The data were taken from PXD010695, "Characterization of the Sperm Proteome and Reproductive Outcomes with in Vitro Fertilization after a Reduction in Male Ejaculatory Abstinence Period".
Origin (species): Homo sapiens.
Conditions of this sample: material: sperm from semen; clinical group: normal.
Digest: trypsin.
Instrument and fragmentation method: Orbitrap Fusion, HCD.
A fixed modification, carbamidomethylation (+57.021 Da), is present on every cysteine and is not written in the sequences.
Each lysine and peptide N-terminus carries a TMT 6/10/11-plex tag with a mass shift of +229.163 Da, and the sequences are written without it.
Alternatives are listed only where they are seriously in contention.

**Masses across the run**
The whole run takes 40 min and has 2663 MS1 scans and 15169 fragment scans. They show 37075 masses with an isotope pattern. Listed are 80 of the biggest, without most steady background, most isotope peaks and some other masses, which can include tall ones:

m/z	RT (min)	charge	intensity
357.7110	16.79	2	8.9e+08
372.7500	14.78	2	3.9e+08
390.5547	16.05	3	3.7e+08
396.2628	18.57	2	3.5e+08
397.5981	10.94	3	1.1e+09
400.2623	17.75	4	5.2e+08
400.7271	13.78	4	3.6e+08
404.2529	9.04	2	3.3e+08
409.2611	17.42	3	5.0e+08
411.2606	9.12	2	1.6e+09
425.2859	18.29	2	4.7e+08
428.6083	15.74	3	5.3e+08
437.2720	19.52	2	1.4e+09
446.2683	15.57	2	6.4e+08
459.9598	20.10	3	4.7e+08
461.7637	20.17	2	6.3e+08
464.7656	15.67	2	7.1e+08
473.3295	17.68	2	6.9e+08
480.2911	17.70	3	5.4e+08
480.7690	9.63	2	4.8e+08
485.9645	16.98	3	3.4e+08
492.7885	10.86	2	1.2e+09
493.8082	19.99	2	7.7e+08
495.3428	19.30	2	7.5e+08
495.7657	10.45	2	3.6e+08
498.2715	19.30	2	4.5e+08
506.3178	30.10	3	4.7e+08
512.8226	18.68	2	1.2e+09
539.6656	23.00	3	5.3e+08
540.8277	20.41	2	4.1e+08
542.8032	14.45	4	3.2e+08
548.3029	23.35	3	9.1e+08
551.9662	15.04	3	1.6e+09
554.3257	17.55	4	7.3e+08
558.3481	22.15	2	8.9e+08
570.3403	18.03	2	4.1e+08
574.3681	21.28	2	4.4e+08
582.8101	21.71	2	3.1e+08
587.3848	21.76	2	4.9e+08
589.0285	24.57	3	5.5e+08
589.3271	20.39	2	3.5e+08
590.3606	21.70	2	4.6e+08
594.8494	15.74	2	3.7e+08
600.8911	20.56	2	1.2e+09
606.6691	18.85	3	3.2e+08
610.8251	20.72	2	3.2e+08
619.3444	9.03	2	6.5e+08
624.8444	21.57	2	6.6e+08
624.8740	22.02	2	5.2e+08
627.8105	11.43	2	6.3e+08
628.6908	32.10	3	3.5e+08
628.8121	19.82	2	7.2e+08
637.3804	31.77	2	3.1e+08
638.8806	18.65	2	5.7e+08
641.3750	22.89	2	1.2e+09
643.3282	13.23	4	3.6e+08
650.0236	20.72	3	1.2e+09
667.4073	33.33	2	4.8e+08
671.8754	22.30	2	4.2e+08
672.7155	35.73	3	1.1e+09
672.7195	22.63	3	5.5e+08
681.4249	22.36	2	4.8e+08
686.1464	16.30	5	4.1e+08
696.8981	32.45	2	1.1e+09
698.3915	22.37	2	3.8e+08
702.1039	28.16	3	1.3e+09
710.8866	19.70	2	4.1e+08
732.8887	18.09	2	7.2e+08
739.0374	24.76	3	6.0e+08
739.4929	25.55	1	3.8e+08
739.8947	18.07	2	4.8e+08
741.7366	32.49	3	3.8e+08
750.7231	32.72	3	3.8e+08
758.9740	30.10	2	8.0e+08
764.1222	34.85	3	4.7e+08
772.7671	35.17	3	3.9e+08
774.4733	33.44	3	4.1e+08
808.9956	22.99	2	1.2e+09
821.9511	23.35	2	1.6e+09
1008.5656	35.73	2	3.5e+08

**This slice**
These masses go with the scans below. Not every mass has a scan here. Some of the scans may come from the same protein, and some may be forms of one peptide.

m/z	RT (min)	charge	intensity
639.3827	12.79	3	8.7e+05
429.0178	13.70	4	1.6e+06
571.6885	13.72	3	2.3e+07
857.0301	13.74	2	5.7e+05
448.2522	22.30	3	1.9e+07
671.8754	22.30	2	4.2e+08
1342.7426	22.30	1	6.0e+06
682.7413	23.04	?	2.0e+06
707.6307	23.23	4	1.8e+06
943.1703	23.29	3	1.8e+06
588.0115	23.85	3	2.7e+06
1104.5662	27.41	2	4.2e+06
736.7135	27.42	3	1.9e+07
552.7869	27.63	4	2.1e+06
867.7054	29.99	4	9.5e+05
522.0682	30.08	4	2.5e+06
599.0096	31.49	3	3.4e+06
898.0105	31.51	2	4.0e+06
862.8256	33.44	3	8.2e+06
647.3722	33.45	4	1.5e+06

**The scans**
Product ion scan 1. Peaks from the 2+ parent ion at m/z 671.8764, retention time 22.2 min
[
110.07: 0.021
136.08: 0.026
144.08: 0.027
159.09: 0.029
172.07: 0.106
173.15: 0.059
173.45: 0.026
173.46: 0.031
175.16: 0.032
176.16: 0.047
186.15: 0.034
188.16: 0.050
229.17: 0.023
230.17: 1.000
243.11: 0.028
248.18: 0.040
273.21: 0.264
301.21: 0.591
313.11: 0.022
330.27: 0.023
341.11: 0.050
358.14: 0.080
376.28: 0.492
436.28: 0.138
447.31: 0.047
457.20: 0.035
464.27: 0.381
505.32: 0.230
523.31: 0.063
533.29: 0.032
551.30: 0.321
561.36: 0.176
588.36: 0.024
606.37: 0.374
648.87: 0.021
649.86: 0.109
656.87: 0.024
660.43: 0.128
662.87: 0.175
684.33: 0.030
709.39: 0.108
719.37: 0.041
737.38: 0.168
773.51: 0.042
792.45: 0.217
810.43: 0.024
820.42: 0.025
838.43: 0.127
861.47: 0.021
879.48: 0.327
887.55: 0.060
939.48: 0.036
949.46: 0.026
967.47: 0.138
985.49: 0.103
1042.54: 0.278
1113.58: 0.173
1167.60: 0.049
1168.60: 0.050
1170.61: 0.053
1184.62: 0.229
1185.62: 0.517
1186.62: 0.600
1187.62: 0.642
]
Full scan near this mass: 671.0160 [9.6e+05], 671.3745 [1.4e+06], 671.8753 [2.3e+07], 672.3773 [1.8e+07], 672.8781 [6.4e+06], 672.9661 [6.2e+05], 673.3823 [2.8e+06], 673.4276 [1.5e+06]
Putative IDs:
1) AYSWTEK (99%)
Source protein: Leucine-rich repeat-containing protein 37A (LRRC37A, A6NMS7) (or a close relative)
Matched peaks: 376.28: y(1), 505.32: y(2), 606.37: y(3), 792.45: y(4), 879.48: y(5), 1042.54: y(6), 301.21: b(1), 464.27: b(2), 551.30: b(3), 737.38: b(4), 838.43: b(5), 967.47: b(6), 588.36: y(3)-H2O, 861.47: y(5)-H2O, 533.29: b(3)-H2O, 719.37: b(4)-H2O, 820.42: b(5)-H2O, 949.46: b(6)-H2O, 273.21: a(1), 436.28: a(2), 523.31: a(3), 709.39: a(4), 810.43: a(5), 939.48: a(6), 662.87: precursor-H2O 2+, 136.08: immonium Y, 159.09: immonium W, 230.17: intact tag

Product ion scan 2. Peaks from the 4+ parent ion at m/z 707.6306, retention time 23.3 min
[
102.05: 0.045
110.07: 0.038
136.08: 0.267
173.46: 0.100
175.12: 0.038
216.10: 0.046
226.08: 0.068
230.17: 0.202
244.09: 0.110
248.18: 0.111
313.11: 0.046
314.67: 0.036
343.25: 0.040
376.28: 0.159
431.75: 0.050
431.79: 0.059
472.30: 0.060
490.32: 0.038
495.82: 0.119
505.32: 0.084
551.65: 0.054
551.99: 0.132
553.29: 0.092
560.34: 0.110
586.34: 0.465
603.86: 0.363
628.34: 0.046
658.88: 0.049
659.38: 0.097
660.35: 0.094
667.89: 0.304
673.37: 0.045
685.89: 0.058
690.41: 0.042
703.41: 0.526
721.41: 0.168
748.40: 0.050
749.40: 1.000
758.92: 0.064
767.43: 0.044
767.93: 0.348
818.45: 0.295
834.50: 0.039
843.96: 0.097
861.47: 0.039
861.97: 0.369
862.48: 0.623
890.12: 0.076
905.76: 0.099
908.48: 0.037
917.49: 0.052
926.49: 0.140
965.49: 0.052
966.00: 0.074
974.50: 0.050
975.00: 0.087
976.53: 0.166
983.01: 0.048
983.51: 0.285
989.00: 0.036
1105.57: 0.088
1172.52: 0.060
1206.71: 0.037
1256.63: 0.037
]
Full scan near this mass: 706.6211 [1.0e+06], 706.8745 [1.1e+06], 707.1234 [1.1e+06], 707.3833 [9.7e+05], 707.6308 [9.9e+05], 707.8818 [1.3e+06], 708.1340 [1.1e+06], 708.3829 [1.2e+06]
Putative IDs:
1) IENYINESTEAQSEQKEK (99%)
Source protein: Leucine-rich repeat-containing protein 37A (LRRC37A, A6NMS7) (or a close relative)
Matched peaks: 376.28: y(1), 505.32: y(2), 431.79: y(3) 2+, 495.82: y(4) 2+, 560.34: y(5) 2+, 1206.71: y(6), 603.86: y(6) 2+, 667.89: y(7) 2+, 703.41: y(8) 2+, 767.93: y(9) 2+, 818.45: y(10) 2+, 861.97: y(11) 2+, 926.49: y(12) 2+, 983.51: y(13) 2+, 343.25: b(1), 472.30: b(2), 586.34: b(3), 749.40: b(4), 862.48: b(5), 976.53: b(6), 1105.57: b(7), 658.88: y(7)-H2O 2+, 659.38: y(7)-NH3 2+, 758.92: y(9)-H2O 2+, 917.49: y(12)-H2O 2+, 974.50: y(13)-H2O 2+, 975.00: y(13)-NH3 2+, 721.41: a(4), 834.50: a(5), 216.10: QS internal, 226.08: EN-H2O internal, 244.09: EN internal, 102.05: immonium E, 136.08: immonium Y, 230.17: intact tag

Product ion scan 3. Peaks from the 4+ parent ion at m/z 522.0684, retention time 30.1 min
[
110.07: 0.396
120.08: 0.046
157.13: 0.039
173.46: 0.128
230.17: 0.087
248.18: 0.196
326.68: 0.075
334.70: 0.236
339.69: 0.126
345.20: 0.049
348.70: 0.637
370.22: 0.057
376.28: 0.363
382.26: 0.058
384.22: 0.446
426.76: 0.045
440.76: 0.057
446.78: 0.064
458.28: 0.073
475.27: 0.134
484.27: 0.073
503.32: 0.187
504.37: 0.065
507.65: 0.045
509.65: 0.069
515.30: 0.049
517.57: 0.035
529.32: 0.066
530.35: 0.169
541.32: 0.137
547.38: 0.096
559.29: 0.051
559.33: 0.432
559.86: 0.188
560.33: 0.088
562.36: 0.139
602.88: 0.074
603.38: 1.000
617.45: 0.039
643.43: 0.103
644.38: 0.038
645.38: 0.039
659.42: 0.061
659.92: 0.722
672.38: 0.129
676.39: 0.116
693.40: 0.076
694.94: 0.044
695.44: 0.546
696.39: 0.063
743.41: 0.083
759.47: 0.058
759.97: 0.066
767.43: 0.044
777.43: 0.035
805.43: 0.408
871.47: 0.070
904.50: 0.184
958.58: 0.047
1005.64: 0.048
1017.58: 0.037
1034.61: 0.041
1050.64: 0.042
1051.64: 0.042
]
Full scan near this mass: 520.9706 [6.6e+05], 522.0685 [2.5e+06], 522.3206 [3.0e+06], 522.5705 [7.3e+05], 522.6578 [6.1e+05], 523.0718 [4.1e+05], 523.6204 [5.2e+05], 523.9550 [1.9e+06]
Putative IDs:
1) DLTHAISILESAKAR picked at isotope +2 (90%)
Source protein: Leucine-rich repeat-containing protein 37A (LRRC37A, A6NMS7) (or a close relative)
Matched peaks: 345.20: b(1), 458.28: b(2), 559.33: b(3), 696.39: b(4), 348.70: b(4) 2+, 767.43: b(5), 384.22: b(5) 2+, 440.76: b(6) 2+, 484.27: b(7) 2+, 541.32: b(3)-H2O, 339.69: b(4)-H2O 2+, 475.27: b(7)-H2O 2+, 645.38: ESAK internal, 110.07: immonium H, 230.17: intact tag

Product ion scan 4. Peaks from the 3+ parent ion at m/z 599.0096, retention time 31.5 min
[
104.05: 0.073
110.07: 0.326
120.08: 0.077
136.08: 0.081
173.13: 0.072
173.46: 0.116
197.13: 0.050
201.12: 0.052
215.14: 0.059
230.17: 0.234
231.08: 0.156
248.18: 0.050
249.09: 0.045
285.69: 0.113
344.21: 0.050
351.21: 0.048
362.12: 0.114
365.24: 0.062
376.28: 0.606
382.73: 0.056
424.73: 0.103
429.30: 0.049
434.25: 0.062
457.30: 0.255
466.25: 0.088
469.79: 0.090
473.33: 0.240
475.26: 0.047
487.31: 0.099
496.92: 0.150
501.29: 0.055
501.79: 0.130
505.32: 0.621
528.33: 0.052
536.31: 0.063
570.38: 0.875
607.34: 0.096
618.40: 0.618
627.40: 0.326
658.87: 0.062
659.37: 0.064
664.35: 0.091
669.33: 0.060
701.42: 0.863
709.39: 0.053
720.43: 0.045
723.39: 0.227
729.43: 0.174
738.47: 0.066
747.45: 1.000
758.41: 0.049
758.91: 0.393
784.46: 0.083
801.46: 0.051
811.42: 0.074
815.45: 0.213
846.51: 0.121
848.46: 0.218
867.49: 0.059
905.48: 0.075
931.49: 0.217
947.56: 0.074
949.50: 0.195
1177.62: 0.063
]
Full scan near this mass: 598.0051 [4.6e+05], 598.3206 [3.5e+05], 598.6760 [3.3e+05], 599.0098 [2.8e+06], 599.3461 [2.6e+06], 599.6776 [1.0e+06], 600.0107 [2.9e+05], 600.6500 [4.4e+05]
Putative IDs:
1) NILMM[Oxidation]TVELEK (99%)
Source protein: Leucine-rich repeat-containing protein 37A (LRRC37A, A6NMS7) (or a close relative)
Matched peaks: 376.28: y(1), 505.32: y(2), 618.40: y(3), 747.45: y(4), 846.51: y(5), 947.56: y(6), 344.21: b(1), 457.30: b(2), 570.38: b(3), 701.42: b(4), 848.46: b(5), 949.50: b(6), 1177.62: b(8), 487.31: y(2)-H2O, 729.43: y(4)-H2O, 784.46: b(5)-CH4SO, 931.49: b(6)-H2O, 429.30: a(2), 173.13: TV-CO internal, 201.12: TV internal, 231.08: M[Oxidation]T-H2O internal, 249.09: M[Oxidation]T internal, 104.05: immonium M, 230.17: intact tag

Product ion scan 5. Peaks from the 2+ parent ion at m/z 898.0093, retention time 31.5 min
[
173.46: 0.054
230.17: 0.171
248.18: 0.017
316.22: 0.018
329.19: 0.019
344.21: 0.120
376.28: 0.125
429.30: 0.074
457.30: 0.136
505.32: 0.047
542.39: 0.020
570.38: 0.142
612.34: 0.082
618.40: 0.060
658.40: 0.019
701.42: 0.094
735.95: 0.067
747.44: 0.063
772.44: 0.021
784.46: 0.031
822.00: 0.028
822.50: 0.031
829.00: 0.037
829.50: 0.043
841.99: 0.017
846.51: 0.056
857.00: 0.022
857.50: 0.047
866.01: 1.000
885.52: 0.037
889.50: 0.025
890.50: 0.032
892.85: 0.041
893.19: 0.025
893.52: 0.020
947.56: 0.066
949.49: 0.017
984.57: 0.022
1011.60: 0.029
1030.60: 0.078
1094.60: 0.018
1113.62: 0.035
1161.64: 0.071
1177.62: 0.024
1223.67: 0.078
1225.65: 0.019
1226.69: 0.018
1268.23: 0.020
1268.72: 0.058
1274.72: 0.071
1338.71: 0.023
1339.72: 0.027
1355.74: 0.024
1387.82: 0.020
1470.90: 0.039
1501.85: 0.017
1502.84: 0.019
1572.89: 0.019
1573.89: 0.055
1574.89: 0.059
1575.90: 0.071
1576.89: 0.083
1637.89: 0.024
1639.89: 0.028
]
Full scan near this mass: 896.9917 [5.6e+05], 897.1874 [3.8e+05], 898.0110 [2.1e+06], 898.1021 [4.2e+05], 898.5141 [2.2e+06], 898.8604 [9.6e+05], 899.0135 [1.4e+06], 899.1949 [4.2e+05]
The same neutral mass as scan 4, at another charge and at about the same time. The peaks in common include scan 4's b(4), b(8), y(1), y(2), y(3), y(4), y(5) and y(6).
Putative IDs:
1) NILMM[Oxidation]TVELEK (99%)
Source protein: Leucine-rich repeat-containing protein 37A (LRRC37A, A6NMS7) (or a close relative)
Matched peaks: 376.28: y(1), 505.32: y(2), 618.40: y(3), 747.44: y(4), 846.51: y(5), 947.56: y(6), 1094.60: y(7), 1225.65: y(8), 1338.71: y(9), 344.21: b(1), 457.30: b(2), 570.38: b(3), 701.42: b(4), 1177.62: b(8), 1030.60: y(7)-CH4SO, 1161.64: y(8)-CH4SO, 1274.72: y(9)-CH4SO, 784.46: b(5)-CH4SO, 984.57: b(7)-CH4SO, 1113.62: b(8)-CH4SO, 1355.74: b(10)-CH4SO, 316.22: a(1), 429.30: a(2), 542.39: a(3), 866.01: precursor-CH4SO 2+, 889.50: precursor-NH3 2+, 230.17: intact tag, 1339.72: y(9) M+1

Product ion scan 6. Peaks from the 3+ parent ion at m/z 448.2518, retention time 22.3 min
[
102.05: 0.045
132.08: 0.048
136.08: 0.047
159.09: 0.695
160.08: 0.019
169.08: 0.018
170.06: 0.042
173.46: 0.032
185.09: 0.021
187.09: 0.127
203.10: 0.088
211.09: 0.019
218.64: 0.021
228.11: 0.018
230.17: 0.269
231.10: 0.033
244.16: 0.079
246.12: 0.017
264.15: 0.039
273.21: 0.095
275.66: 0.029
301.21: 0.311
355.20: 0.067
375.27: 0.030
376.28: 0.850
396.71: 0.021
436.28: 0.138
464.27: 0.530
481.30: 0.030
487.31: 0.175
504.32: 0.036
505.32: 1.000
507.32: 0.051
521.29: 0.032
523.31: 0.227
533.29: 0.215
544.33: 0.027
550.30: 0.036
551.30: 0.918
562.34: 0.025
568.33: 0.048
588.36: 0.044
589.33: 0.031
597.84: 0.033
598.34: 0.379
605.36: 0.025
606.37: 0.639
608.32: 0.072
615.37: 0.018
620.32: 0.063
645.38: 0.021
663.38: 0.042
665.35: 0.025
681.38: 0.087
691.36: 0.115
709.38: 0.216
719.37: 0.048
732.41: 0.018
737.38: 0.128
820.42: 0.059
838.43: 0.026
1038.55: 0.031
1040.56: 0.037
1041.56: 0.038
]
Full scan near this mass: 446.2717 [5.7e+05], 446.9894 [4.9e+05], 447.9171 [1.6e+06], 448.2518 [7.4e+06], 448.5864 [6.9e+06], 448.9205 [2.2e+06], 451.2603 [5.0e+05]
The same neutral mass as scan 1, in a different charge state and at about the same time. The peaks in common include scan 1's b(1), b(2), b(3), b(4), b(5), y(1), y(2) and y(3).
Putative IDs:
1) AYSWTEK (99%)
Source protein: Leucine-rich repeat-containing protein 37A (LRRC37A, A6NMS7) (or a close relative)
Matched peaks: 376.28: y(1), 505.32: y(2), 606.37: y(3), 301.21: b(1), 464.27: b(2), 551.30: b(3), 737.38: b(4), 838.43: b(5), 487.31: y(2)-H2O, 244.16: y(2)-H2O 2+, 588.36: y(3)-H2O, 533.29: b(3)-H2O, 719.37: b(4)-H2O, 820.42: b(5)-H2O, 273.21: a(1), 436.28: a(2), 523.31: a(3), 709.38: a(4), 203.10: TE-CO internal, 231.10: TE internal, 102.05: immonium E, 136.08: immonium Y, 159.09: immonium W, 230.17: intact tag

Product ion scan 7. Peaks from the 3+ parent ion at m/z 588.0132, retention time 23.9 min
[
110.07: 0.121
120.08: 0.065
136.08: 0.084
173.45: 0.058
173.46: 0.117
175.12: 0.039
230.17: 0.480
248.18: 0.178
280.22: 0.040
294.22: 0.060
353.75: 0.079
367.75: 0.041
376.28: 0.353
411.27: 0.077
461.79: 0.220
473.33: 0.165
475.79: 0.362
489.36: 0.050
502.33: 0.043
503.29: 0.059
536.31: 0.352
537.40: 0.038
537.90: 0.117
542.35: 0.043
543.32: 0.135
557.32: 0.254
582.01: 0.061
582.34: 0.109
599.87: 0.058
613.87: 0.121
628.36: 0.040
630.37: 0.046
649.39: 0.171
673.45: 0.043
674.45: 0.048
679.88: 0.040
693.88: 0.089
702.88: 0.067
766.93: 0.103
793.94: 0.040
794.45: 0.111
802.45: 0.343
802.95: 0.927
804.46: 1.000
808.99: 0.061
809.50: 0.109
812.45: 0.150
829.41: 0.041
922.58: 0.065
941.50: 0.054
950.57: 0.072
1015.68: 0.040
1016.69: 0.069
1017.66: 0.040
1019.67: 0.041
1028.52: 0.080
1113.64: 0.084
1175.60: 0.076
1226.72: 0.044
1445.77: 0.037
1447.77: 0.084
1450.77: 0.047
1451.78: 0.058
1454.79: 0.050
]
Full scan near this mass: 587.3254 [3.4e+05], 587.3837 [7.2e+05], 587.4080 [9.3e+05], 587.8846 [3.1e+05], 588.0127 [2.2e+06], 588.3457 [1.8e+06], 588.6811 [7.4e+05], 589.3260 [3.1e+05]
Putative IDs:
1) KFSEYLCK (99%)
Source protein: Conserved oligomeric Golgi complex subunit 4 (COG4, Q9H9E3)
Matched peaks: 376.28: y(1), 536.31: y(2), 649.39: y(3), 812.45: y(4), 941.50: y(5), 1028.52: y(6), 1175.60: y(7), 294.22: b(1) 2+, 367.75: b(2) 2+, 411.27: b(3) 2+, 950.57: b(4), 475.79: b(4) 2+, 1113.64: b(5), 557.32: b(5) 2+, 1226.72: b(6), 613.87: b(6) 2+, 693.88: b(7) 2+, 794.45: y(4)-H2O, 922.58: a(4), 582.01: precursor-H2O 3+, 582.34: precursor-NH3 3+, 120.08: immonium F, 136.08: immonium Y, 230.17: intact tag

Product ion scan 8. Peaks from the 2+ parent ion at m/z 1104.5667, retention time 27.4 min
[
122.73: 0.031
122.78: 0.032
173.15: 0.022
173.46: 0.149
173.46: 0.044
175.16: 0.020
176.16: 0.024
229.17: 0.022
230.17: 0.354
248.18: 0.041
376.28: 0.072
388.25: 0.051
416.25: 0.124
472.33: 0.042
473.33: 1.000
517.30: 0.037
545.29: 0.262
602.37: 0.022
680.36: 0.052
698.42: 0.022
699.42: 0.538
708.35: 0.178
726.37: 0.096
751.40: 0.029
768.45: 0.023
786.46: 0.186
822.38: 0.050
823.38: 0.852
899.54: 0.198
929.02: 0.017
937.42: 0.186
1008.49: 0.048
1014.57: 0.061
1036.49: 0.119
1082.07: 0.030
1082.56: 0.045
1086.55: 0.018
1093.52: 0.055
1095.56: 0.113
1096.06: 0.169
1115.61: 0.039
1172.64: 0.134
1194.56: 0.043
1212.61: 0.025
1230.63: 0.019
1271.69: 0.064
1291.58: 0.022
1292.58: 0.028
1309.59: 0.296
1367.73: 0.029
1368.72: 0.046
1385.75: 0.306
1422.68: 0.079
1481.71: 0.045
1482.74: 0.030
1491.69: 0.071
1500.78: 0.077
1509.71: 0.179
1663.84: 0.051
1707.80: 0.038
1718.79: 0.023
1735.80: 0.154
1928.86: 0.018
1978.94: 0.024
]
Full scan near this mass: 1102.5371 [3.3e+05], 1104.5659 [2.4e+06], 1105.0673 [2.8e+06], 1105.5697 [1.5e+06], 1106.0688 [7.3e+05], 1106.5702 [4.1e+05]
Putative IDs:
1) WEYN[Deamidated]NVGTDLSPEPK (99%)
Source protein: Leucine-rich repeat-containing protein 37A (LRRC37A, A6NMS7) (or a close relative)
Matched peaks: 376.28: y(1), 473.33: y(2), 602.37: y(3), 699.42: y(4), 786.46: y(5), 899.54: y(6), 1014.57: y(7), 1115.61: y(8), 1172.64: y(9), 1271.69: y(10), 1385.75: y(11), 1500.78: y(12), 1663.84: y(13), 416.25: b(1), 545.29: b(2), 708.35: b(3), 823.38: b(4), 937.42: b(5), 1036.49: b(6), 1093.52: b(7), 1194.56: b(8), 1309.59: b(9), 1422.68: b(10), 1509.71: b(11), 1735.80: b(13), 768.45: y(5)-H2O, 1367.73: y(11)-H2O, 1368.72: y(11)-NH3, 1291.58: b(9)-H2O, 1491.69: b(11)-H2O, 1718.79: b(13)-NH3, 388.25: a(1), 517.30: a(2), 680.36: a(3), 1008.49: a(6), 1481.71: a(11), 1707.80: a(13), 1095.56: precursor-H2O 2+, 1096.06: precursor-NH3 2+, 230.17: intact tag, 1292.58: b(9)-H2O M+1

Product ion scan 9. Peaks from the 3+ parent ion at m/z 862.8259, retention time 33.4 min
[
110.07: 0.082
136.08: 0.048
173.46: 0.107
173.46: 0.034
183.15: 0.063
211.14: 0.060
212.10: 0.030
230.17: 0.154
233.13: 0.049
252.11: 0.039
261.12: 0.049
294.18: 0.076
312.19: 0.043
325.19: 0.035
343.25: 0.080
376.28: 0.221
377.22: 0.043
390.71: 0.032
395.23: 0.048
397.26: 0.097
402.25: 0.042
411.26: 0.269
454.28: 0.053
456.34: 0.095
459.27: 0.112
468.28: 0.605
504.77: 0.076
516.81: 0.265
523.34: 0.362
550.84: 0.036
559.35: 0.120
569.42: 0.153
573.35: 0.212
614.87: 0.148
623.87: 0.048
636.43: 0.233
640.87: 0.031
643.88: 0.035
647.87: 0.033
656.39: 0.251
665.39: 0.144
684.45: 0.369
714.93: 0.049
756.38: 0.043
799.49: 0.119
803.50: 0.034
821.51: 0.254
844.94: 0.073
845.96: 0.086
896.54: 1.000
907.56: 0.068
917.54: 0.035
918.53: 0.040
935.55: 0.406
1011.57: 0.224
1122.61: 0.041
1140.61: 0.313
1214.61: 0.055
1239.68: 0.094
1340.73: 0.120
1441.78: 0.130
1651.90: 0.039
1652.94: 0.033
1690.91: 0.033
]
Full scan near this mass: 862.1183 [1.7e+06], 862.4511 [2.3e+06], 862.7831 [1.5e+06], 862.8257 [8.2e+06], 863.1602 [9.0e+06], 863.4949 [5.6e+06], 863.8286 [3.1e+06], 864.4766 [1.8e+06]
Putative IDs:
1) LILN[Deamidated]HNPLTTVEDPYLFK (99%)
Source protein: Leucine-rich repeat-containing protein 37A (LRRC37A, A6NMS7) (or a close relative)
Matched peaks: 376.28: y(1), 523.34: y(2), 636.43: y(3), 799.49: y(4), 896.54: y(5), 1011.57: y(6), 1140.61: y(7), 1239.68: y(8), 1340.73: y(9), 1441.78: y(10), 1651.90: y(12), 1122.61: y(17) 2+, 343.25: b(1), 456.34: b(2), 569.42: b(3), 684.45: b(4), 821.51: b(5), 411.26: b(5) 2+, 935.55: b(6), 468.28: b(6) 2+, 516.81: b(7) 2+, 573.35: b(8) 2+, 623.87: b(9) 2+, 1690.91: b(13), 845.96: b(13) 2+, 803.50: b(5)-H2O, 402.25: b(5)-H2O 2+, 917.54: b(6)-H2O, 918.53: b(6)-NH3, 459.27: b(6)-H2O 2+, 614.87: b(9)-H2O 2+, 665.39: b(10)-H2O 2+, 714.93: b(11)-H2O 2+, 907.56: a(6), 183.15: PL-CO internal, 211.14: PL internal, 212.10: NP internal, 233.13: PY-CO internal, 252.11: HN internal, 261.12: PY internal, 294.18: PLT-H2O internal, 312.19: PLT internal, 325.19: NPL internal, 110.07: immonium H, 136.08: immonium Y, 230.17: intact tag

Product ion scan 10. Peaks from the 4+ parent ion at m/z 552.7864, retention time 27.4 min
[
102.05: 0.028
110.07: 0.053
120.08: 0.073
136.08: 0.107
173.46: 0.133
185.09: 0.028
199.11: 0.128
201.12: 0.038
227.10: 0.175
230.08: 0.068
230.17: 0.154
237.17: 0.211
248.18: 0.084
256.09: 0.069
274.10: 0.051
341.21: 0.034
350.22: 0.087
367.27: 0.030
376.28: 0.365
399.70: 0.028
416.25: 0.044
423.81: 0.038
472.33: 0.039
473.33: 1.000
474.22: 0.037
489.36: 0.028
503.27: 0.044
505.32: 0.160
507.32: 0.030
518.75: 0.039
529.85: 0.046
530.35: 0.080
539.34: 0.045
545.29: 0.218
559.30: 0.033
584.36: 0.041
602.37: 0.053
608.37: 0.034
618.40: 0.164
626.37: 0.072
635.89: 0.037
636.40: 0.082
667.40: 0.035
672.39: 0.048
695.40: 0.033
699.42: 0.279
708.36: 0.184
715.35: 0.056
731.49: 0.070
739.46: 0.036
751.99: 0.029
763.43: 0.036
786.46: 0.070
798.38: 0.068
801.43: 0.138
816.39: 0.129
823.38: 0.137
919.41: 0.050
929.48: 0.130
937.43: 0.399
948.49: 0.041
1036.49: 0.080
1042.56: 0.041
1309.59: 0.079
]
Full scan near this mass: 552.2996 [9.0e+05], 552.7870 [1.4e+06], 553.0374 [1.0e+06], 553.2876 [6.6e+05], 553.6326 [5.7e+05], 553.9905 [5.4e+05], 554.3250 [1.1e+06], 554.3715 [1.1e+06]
Same neutral mass as scan 8, in a different charge state and at about the same time. Recurring here: scan 8's b(5), b(6), b(9), y(1), y(2), y(3), y(4) and y(5).
Putative IDs:
1) WEYN[Deamidated]NVGTDLSPEPK (95%)
Source protein: Leucine-rich repeat-containing protein 37A (LRRC37A, A6NMS7) (or a close relative)
Matched peaks: 376.28: y(1), 473.33: y(2), 237.17: y(2) 2+, 602.37: y(3), 699.42: y(4), 350.22: y(4) 2+, 786.46: y(5), 416.25: b(1), 545.29: b(2), 708.36: b(3), 823.38: b(4), 937.43: b(5), 1036.49: b(6), 1309.59: b(9), 584.36: y(3)-H2O, 341.21: y(4)-H2O 2+, 919.41: b(5)-H2O, 185.09: SP internal, 199.11: PE-CO internal, 201.12: LS internal, 227.10: PE internal, 230.08: N[Deamidated]N internal, 256.09: GTD-H2O internal, 274.10: GTD internal, 102.05: immonium E, 136.08: immonium Y, 230.17: intact tag

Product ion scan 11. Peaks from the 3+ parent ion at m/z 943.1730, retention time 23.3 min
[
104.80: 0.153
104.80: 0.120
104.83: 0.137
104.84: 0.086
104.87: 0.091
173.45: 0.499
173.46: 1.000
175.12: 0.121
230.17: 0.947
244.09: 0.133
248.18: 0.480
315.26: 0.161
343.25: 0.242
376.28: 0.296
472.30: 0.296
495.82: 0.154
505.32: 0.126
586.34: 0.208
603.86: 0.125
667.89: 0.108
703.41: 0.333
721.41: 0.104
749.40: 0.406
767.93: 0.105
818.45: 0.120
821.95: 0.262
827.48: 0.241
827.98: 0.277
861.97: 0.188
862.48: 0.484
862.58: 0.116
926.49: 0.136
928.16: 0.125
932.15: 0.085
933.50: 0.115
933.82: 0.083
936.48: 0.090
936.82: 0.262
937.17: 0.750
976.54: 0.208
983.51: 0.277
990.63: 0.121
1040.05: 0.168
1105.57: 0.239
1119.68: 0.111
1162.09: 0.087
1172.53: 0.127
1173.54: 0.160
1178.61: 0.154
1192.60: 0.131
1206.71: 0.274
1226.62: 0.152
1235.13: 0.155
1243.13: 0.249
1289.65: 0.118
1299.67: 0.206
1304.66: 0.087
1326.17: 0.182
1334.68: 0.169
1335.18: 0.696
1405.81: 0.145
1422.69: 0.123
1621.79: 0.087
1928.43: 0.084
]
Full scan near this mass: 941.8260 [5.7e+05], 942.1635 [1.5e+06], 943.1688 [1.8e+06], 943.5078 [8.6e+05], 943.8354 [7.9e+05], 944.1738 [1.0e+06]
Same neutral mass as scan 2, at another charge and at about the same time. Recurring here: scan 2's y(6) 2+, y(7) 2+, y(8) 2+, y(9) 2+, y(10) 2+, y(11) 2+, y(12) 2+ and y(13) 2+.
Putative IDs:
1) IENYINESTEAQSEQKEK (99%)
Source protein: Leucine-rich repeat-containing protein 37A (LRRC37A, A6NMS7) (or a close relative)
Matched peaks: 376.28: y(1), 505.32: y(2), 862.58: y(3), 990.63: y(4), 495.82: y(4) 2+, 1119.68: y(5), 1206.71: y(6), 603.86: y(6) 2+, 667.89: y(7) 2+, 1405.81: y(8), 703.41: y(8) 2+, 767.93: y(9) 2+, 818.45: y(10) 2+, 861.97: y(11) 2+, 926.49: y(12) 2+, 983.51: y(13) 2+, 1040.05: y(14) 2+, 1178.61: y(16) 2+, 1243.13: y(17) 2+, 343.25: b(1), 472.30: b(2), 586.34: b(3), 749.40: b(4), 862.48: b(5), 976.54: b(6), 1105.57: b(7), 1192.60: b(8), 1422.69: b(10), 1621.79: b(12), 1162.09: b(16) 2+, 1226.62: b(17) 2+, 315.26: a(1), 721.41: a(4), 937.17: precursor-H2O 3+, 244.09: EN internal, 230.17: intact tag

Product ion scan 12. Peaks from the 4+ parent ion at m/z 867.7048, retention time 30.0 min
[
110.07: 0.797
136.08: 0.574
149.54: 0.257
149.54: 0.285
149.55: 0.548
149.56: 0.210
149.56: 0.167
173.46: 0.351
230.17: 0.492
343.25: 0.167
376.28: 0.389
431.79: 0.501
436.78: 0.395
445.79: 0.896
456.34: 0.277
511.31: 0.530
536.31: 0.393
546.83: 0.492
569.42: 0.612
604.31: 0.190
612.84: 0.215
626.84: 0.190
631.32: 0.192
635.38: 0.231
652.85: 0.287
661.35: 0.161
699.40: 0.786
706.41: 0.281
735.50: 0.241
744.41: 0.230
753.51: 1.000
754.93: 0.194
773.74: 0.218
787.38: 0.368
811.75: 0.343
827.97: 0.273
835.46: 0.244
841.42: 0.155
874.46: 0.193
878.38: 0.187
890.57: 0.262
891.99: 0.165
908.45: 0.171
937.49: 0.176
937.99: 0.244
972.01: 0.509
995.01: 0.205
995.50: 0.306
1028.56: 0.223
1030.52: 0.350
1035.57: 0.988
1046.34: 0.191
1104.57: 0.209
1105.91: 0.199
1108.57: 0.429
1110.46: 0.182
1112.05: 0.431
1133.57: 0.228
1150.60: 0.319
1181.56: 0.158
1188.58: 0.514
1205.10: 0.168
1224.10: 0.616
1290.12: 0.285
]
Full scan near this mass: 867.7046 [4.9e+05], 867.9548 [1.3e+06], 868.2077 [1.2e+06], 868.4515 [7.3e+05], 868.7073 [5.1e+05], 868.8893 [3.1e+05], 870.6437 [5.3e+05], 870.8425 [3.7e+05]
Putative IDs:
1) LILPSHMACCLCQFKN[Deamidated]SIEAVCK (99%)
Source protein: Leucine-rich repeat-containing protein 37A (LRRC37A, A6NMS7) (or a close relative)
Matched peaks: 376.28: y(1), 536.31: y(2), 635.38: y(3), 706.41: y(4), 835.46: y(5), 1035.57: y(7), 1150.60: y(8), 827.97: y(10) 2+, 891.99: y(11) 2+, 972.01: y(12) 2+, 1028.56: y(13) 2+, 1108.57: y(14) 2+, 1188.58: y(15) 2+, 1224.10: y(16) 2+, 343.25: b(1), 456.34: b(2), 569.42: b(3), 753.51: b(5), 890.57: b(6), 445.79: b(6) 2+, 511.31: b(7) 2+, 546.83: b(8) 2+, 626.84: b(9) 2+, 811.75: b(16) 3+, 1133.57: y(8)-NH3, 735.50: b(5)-H2O, 436.78: b(6)-H2O 2+, 110.07: immonium H, 230.17: intact tag

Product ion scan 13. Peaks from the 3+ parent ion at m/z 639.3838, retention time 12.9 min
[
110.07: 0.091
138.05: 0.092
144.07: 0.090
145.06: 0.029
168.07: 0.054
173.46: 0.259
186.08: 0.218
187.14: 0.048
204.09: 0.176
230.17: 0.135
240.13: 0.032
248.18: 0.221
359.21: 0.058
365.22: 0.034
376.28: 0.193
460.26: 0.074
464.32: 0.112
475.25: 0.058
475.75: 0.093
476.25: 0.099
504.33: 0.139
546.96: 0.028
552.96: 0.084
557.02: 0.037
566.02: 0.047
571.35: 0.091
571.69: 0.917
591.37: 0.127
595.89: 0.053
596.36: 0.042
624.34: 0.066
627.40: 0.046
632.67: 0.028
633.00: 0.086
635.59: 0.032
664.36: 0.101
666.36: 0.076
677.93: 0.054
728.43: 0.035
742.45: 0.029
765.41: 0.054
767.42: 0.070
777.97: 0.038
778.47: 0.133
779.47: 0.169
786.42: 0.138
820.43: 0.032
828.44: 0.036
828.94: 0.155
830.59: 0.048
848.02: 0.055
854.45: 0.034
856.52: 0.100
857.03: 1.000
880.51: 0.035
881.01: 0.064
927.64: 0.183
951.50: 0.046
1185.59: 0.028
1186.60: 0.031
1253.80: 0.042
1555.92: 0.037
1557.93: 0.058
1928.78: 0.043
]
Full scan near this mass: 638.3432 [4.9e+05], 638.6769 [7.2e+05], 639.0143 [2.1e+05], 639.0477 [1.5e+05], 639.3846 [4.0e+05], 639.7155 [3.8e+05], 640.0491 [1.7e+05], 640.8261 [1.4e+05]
Putative IDs:
1) ETPTQPPKK, carrying O-linked sugar of composition HexNAc1 (+203.079 Da) at an undetermined site (90%)
Source protein: Leucine-rich repeat-containing protein 37A (LRRC37A, A6NMS7) (or a close relative)
Matched peaks: 376.28: y(1), 830.59: y(3), 927.64: y(4), 464.32: y(4) 2+, 1253.80: y(7), 627.40: y(7) 2+, 677.93: y(8) 2+, 359.21: b(1), 460.26: b(2), 786.42: b(5), 138.05: oxonium HexNAc fragment, 144.07: oxonium HexNAc fragment, 168.07: oxonium HexNAc-2H2O, 186.08: oxonium HexNAc-H2O, 204.09: oxonium HexNAc, 571.69: Y0 3+, 857.03: Y0 2+, 230.17: intact tag

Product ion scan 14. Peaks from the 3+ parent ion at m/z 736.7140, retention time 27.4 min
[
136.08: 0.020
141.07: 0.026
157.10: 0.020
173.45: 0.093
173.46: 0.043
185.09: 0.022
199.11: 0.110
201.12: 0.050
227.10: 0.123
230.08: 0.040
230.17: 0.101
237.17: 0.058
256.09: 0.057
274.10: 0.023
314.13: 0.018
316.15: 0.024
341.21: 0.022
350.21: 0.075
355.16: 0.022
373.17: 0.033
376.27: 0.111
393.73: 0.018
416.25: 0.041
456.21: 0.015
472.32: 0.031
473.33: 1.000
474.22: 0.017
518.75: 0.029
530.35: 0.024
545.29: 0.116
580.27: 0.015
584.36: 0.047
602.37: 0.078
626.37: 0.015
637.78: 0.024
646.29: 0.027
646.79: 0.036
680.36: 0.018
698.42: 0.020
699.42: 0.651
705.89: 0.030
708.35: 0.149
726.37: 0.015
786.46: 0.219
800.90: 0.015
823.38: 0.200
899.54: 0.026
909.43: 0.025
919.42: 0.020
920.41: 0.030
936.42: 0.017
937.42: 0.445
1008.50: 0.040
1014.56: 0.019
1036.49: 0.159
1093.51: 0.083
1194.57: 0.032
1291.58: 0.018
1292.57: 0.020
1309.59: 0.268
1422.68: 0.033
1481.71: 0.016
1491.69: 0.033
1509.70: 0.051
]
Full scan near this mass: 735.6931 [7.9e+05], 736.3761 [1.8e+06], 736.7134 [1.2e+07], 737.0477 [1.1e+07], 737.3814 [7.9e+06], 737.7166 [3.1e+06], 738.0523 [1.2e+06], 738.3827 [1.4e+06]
Same neutral mass as scan 8, at another charge and at about the same time. Shared peaks include that scan's b(11), y(1), y(2), y(3), y(4), y(5), y(6) and y(7).
Putative IDs:
1) WEYN[Deamidated]NVGTDLSPEPK (95%)
Source protein: Leucine-rich repeat-containing protein 37A (LRRC37A, A6NMS7) (or a close relative)
Matched peaks: 376.27: y(1), 473.33: y(2), 237.17: y(2) 2+, 602.37: y(3), 699.42: y(4), 350.21: y(4) 2+, 786.46: y(5), 393.73: y(5) 2+, 899.54: y(6), 1014.56: y(7), 416.25: b(1), 545.29: b(2), 708.35: b(3), 823.38: b(4), 937.42: b(5), 1036.49: b(6), 1093.51: b(7), 1194.57: b(8), 1309.59: b(9), 1422.68: b(10), 1509.70: b(11), 584.36: y(3)-H2O, 341.21: y(4)-H2O 2+, 919.42: b(5)-H2O, 920.41: b(5)-NH3, 1291.58: b(9)-H2O, 1292.57: b(9)-NH3, 1491.69: b(11)-H2O, 680.36: a(3), 909.43: a(5), 1008.50: a(6), 1481.71: a(11), 157.10: VG internal, 185.09: SP internal, 199.11: PE-CO internal, 201.12: LS internal, 227.10: PE internal, 230.08: N[Deamidated]N internal, 256.09: GTD-H2O internal, 274.10: GTD internal, 314.13: SPE internal, 316.15: DLS internal, 373.17: VGTD internal, 136.08: immonium Y, 230.17: intact tag

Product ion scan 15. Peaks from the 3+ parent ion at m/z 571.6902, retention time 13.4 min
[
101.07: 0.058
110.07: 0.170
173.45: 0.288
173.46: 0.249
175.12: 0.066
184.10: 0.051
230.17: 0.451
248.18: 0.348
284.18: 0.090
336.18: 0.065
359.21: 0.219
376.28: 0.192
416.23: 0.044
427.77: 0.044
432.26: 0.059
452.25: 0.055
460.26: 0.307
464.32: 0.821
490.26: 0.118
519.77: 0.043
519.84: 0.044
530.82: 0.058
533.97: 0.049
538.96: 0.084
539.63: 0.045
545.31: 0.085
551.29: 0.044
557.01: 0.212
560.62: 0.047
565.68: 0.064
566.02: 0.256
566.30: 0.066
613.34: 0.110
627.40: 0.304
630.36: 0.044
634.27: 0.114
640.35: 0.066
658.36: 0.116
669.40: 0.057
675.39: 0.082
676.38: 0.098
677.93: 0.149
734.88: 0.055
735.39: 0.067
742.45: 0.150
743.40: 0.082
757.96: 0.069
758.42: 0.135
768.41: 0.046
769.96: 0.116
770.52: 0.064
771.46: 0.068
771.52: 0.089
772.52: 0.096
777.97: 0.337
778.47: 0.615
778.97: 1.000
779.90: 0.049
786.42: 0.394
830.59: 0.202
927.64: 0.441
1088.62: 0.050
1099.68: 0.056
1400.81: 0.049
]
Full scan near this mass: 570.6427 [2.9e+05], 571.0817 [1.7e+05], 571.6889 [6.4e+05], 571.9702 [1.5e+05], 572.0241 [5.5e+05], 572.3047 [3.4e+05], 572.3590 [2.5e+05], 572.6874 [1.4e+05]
Putative IDs:
1) ETPTQPPKK (99%)
Source protein: Leucine-rich repeat-containing protein 37A (LRRC37A, A6NMS7) (or a close relative)
Matched peaks: 376.28: y(1), 830.59: y(3), 927.64: y(4), 464.32: y(4) 2+, 627.40: y(7) 2+, 677.93: y(8) 2+, 359.21: b(1), 460.26: b(2), 658.36: b(4), 786.42: b(5), 669.40: b(8) 2+, 519.84: y(5)-NH3 2+, 640.35: b(4)-H2O, 768.41: b(5)-H2O, 432.26: a(2), 630.36: a(4), 758.42: a(5), 565.68: precursor-H2O 3+, 566.02: precursor-NH3 3+, 101.07: immonium Q, 230.17: intact tag

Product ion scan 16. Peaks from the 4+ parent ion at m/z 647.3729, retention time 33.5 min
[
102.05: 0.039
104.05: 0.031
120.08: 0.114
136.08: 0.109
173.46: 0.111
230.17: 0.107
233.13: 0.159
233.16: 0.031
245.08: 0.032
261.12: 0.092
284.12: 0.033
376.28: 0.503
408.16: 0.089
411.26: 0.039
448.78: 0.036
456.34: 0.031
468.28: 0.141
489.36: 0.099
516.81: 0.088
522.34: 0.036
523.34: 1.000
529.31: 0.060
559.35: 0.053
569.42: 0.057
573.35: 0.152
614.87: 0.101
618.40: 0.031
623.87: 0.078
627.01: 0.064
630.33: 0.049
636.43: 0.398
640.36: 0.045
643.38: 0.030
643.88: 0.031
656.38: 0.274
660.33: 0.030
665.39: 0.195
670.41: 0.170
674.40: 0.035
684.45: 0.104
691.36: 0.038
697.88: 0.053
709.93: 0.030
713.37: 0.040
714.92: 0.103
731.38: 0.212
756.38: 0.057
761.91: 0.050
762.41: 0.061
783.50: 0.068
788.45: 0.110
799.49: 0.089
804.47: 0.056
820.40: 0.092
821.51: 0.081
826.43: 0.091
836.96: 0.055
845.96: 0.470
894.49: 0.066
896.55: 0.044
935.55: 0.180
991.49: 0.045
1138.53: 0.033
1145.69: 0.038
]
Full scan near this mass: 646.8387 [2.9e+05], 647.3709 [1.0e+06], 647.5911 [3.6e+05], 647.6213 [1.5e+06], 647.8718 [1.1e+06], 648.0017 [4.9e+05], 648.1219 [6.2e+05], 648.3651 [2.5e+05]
The same neutral mass as scan 9, at another charge and at about the same time. The peaks in common include scan 9's b(8) 2+, b(9) 2+, b(13) 2+, y(1), y(2), y(3), y(4) and y(5).
Putative IDs:
1) LILN[Deamidated]HNPLTTVEDPYLFK (99%)
Source protein: Leucine-rich repeat-containing protein 37A (LRRC37A, A6NMS7) (or a close relative)
Matched peaks: 376.28: y(1), 523.34: y(2), 636.43: y(3), 799.49: y(4), 896.55: y(5), 448.78: y(5) 2+, 456.34: b(2), 569.42: b(3), 684.45: b(4), 821.51: b(5), 411.26: b(5) 2+, 935.55: b(6), 468.28: b(6) 2+, 516.81: b(7) 2+, 1145.69: b(8), 573.35: b(8) 2+, 623.87: b(9) 2+, 674.40: b(10) 2+, 788.45: b(12) 2+, 845.96: b(13) 2+, 894.49: b(14) 2+, 614.87: b(9)-H2O 2+, 665.39: b(10)-H2O 2+, 714.92: b(11)-H2O 2+, 836.96: b(13)-H2O 2+, 233.13: PY-CO internal, 245.08: ED internal, 261.12: PY internal, 102.05: immonium E, 120.08: immonium F, 136.08: immonium Y, 230.17: intact tag

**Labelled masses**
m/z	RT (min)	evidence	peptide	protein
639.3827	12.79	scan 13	ETPTQPPKK with O-linked sugar of composition HexNAc1 (+203.079 Da) (unlocalised)	LRRC37A (or a close relative)
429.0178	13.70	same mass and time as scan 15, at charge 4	ETPTQPPKK	LRRC37A (or a close relative)
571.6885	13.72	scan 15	ETPTQPPKK	LRRC37A (or a close relative)
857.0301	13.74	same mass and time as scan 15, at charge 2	ETPTQPPKK	LRRC37A (or a close relative)
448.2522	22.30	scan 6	AYSWTEK	LRRC37A (or a close relative)
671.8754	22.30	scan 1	AYSWTEK	LRRC37A (or a close relative)
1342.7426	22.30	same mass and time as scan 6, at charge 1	AYSWTEK	LRRC37A (or a close relative)
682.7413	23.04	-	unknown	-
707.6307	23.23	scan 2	IENYINESTEAQSEQKEK	LRRC37A (or a close relative)
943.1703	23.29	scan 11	IENYINESTEAQSEQKEK	LRRC37A (or a close relative)
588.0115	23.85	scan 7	KFSEYLCK	COG4
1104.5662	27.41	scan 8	WEYN[Deamidated]NVGTDLSPEPK	LRRC37A (or a close relative)
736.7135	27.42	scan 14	WEYN[Deamidated]NVGTDLSPEPK	LRRC37A (or a close relative)
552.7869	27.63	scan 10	WEYN[Deamidated]NVGTDLSPEPK	LRRC37A (or a close relative)
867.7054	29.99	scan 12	LILPSHMACCLCQFKN[Deamidated]SIEAVCK	LRRC37A (or a close relative)
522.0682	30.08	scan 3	DLTHAISILESAKAR picked at isotope +2	LRRC37A (or a close relative)
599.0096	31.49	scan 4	NILMM[Oxidation]TVELEK	LRRC37A (or a close relative)
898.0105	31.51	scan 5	NILMM[Oxidation]TVELEK	LRRC37A (or a close relative)
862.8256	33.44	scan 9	LILN[Deamidated]HNPLTTVEDPYLFK	LRRC37A (or a close relative)
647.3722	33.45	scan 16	LILN[Deamidated]HNPLTTVEDPYLFK	LRRC37A (or a close relative)

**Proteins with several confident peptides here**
- Scans 1, 2, 3, 4, 5, 6, 8, 9, 10, 11, 12, 13, 14, 15 and 16: 8 peptides of Leucine-rich repeat-containing protein 37A (LRRC37A, A6NMS7). These scans cover residues 569-577, 887-893, 969-986, 1007-1040, 1274-1288, 1445-1459 and 1548-1565 of its 1700 residues. Each could also come from a close relative.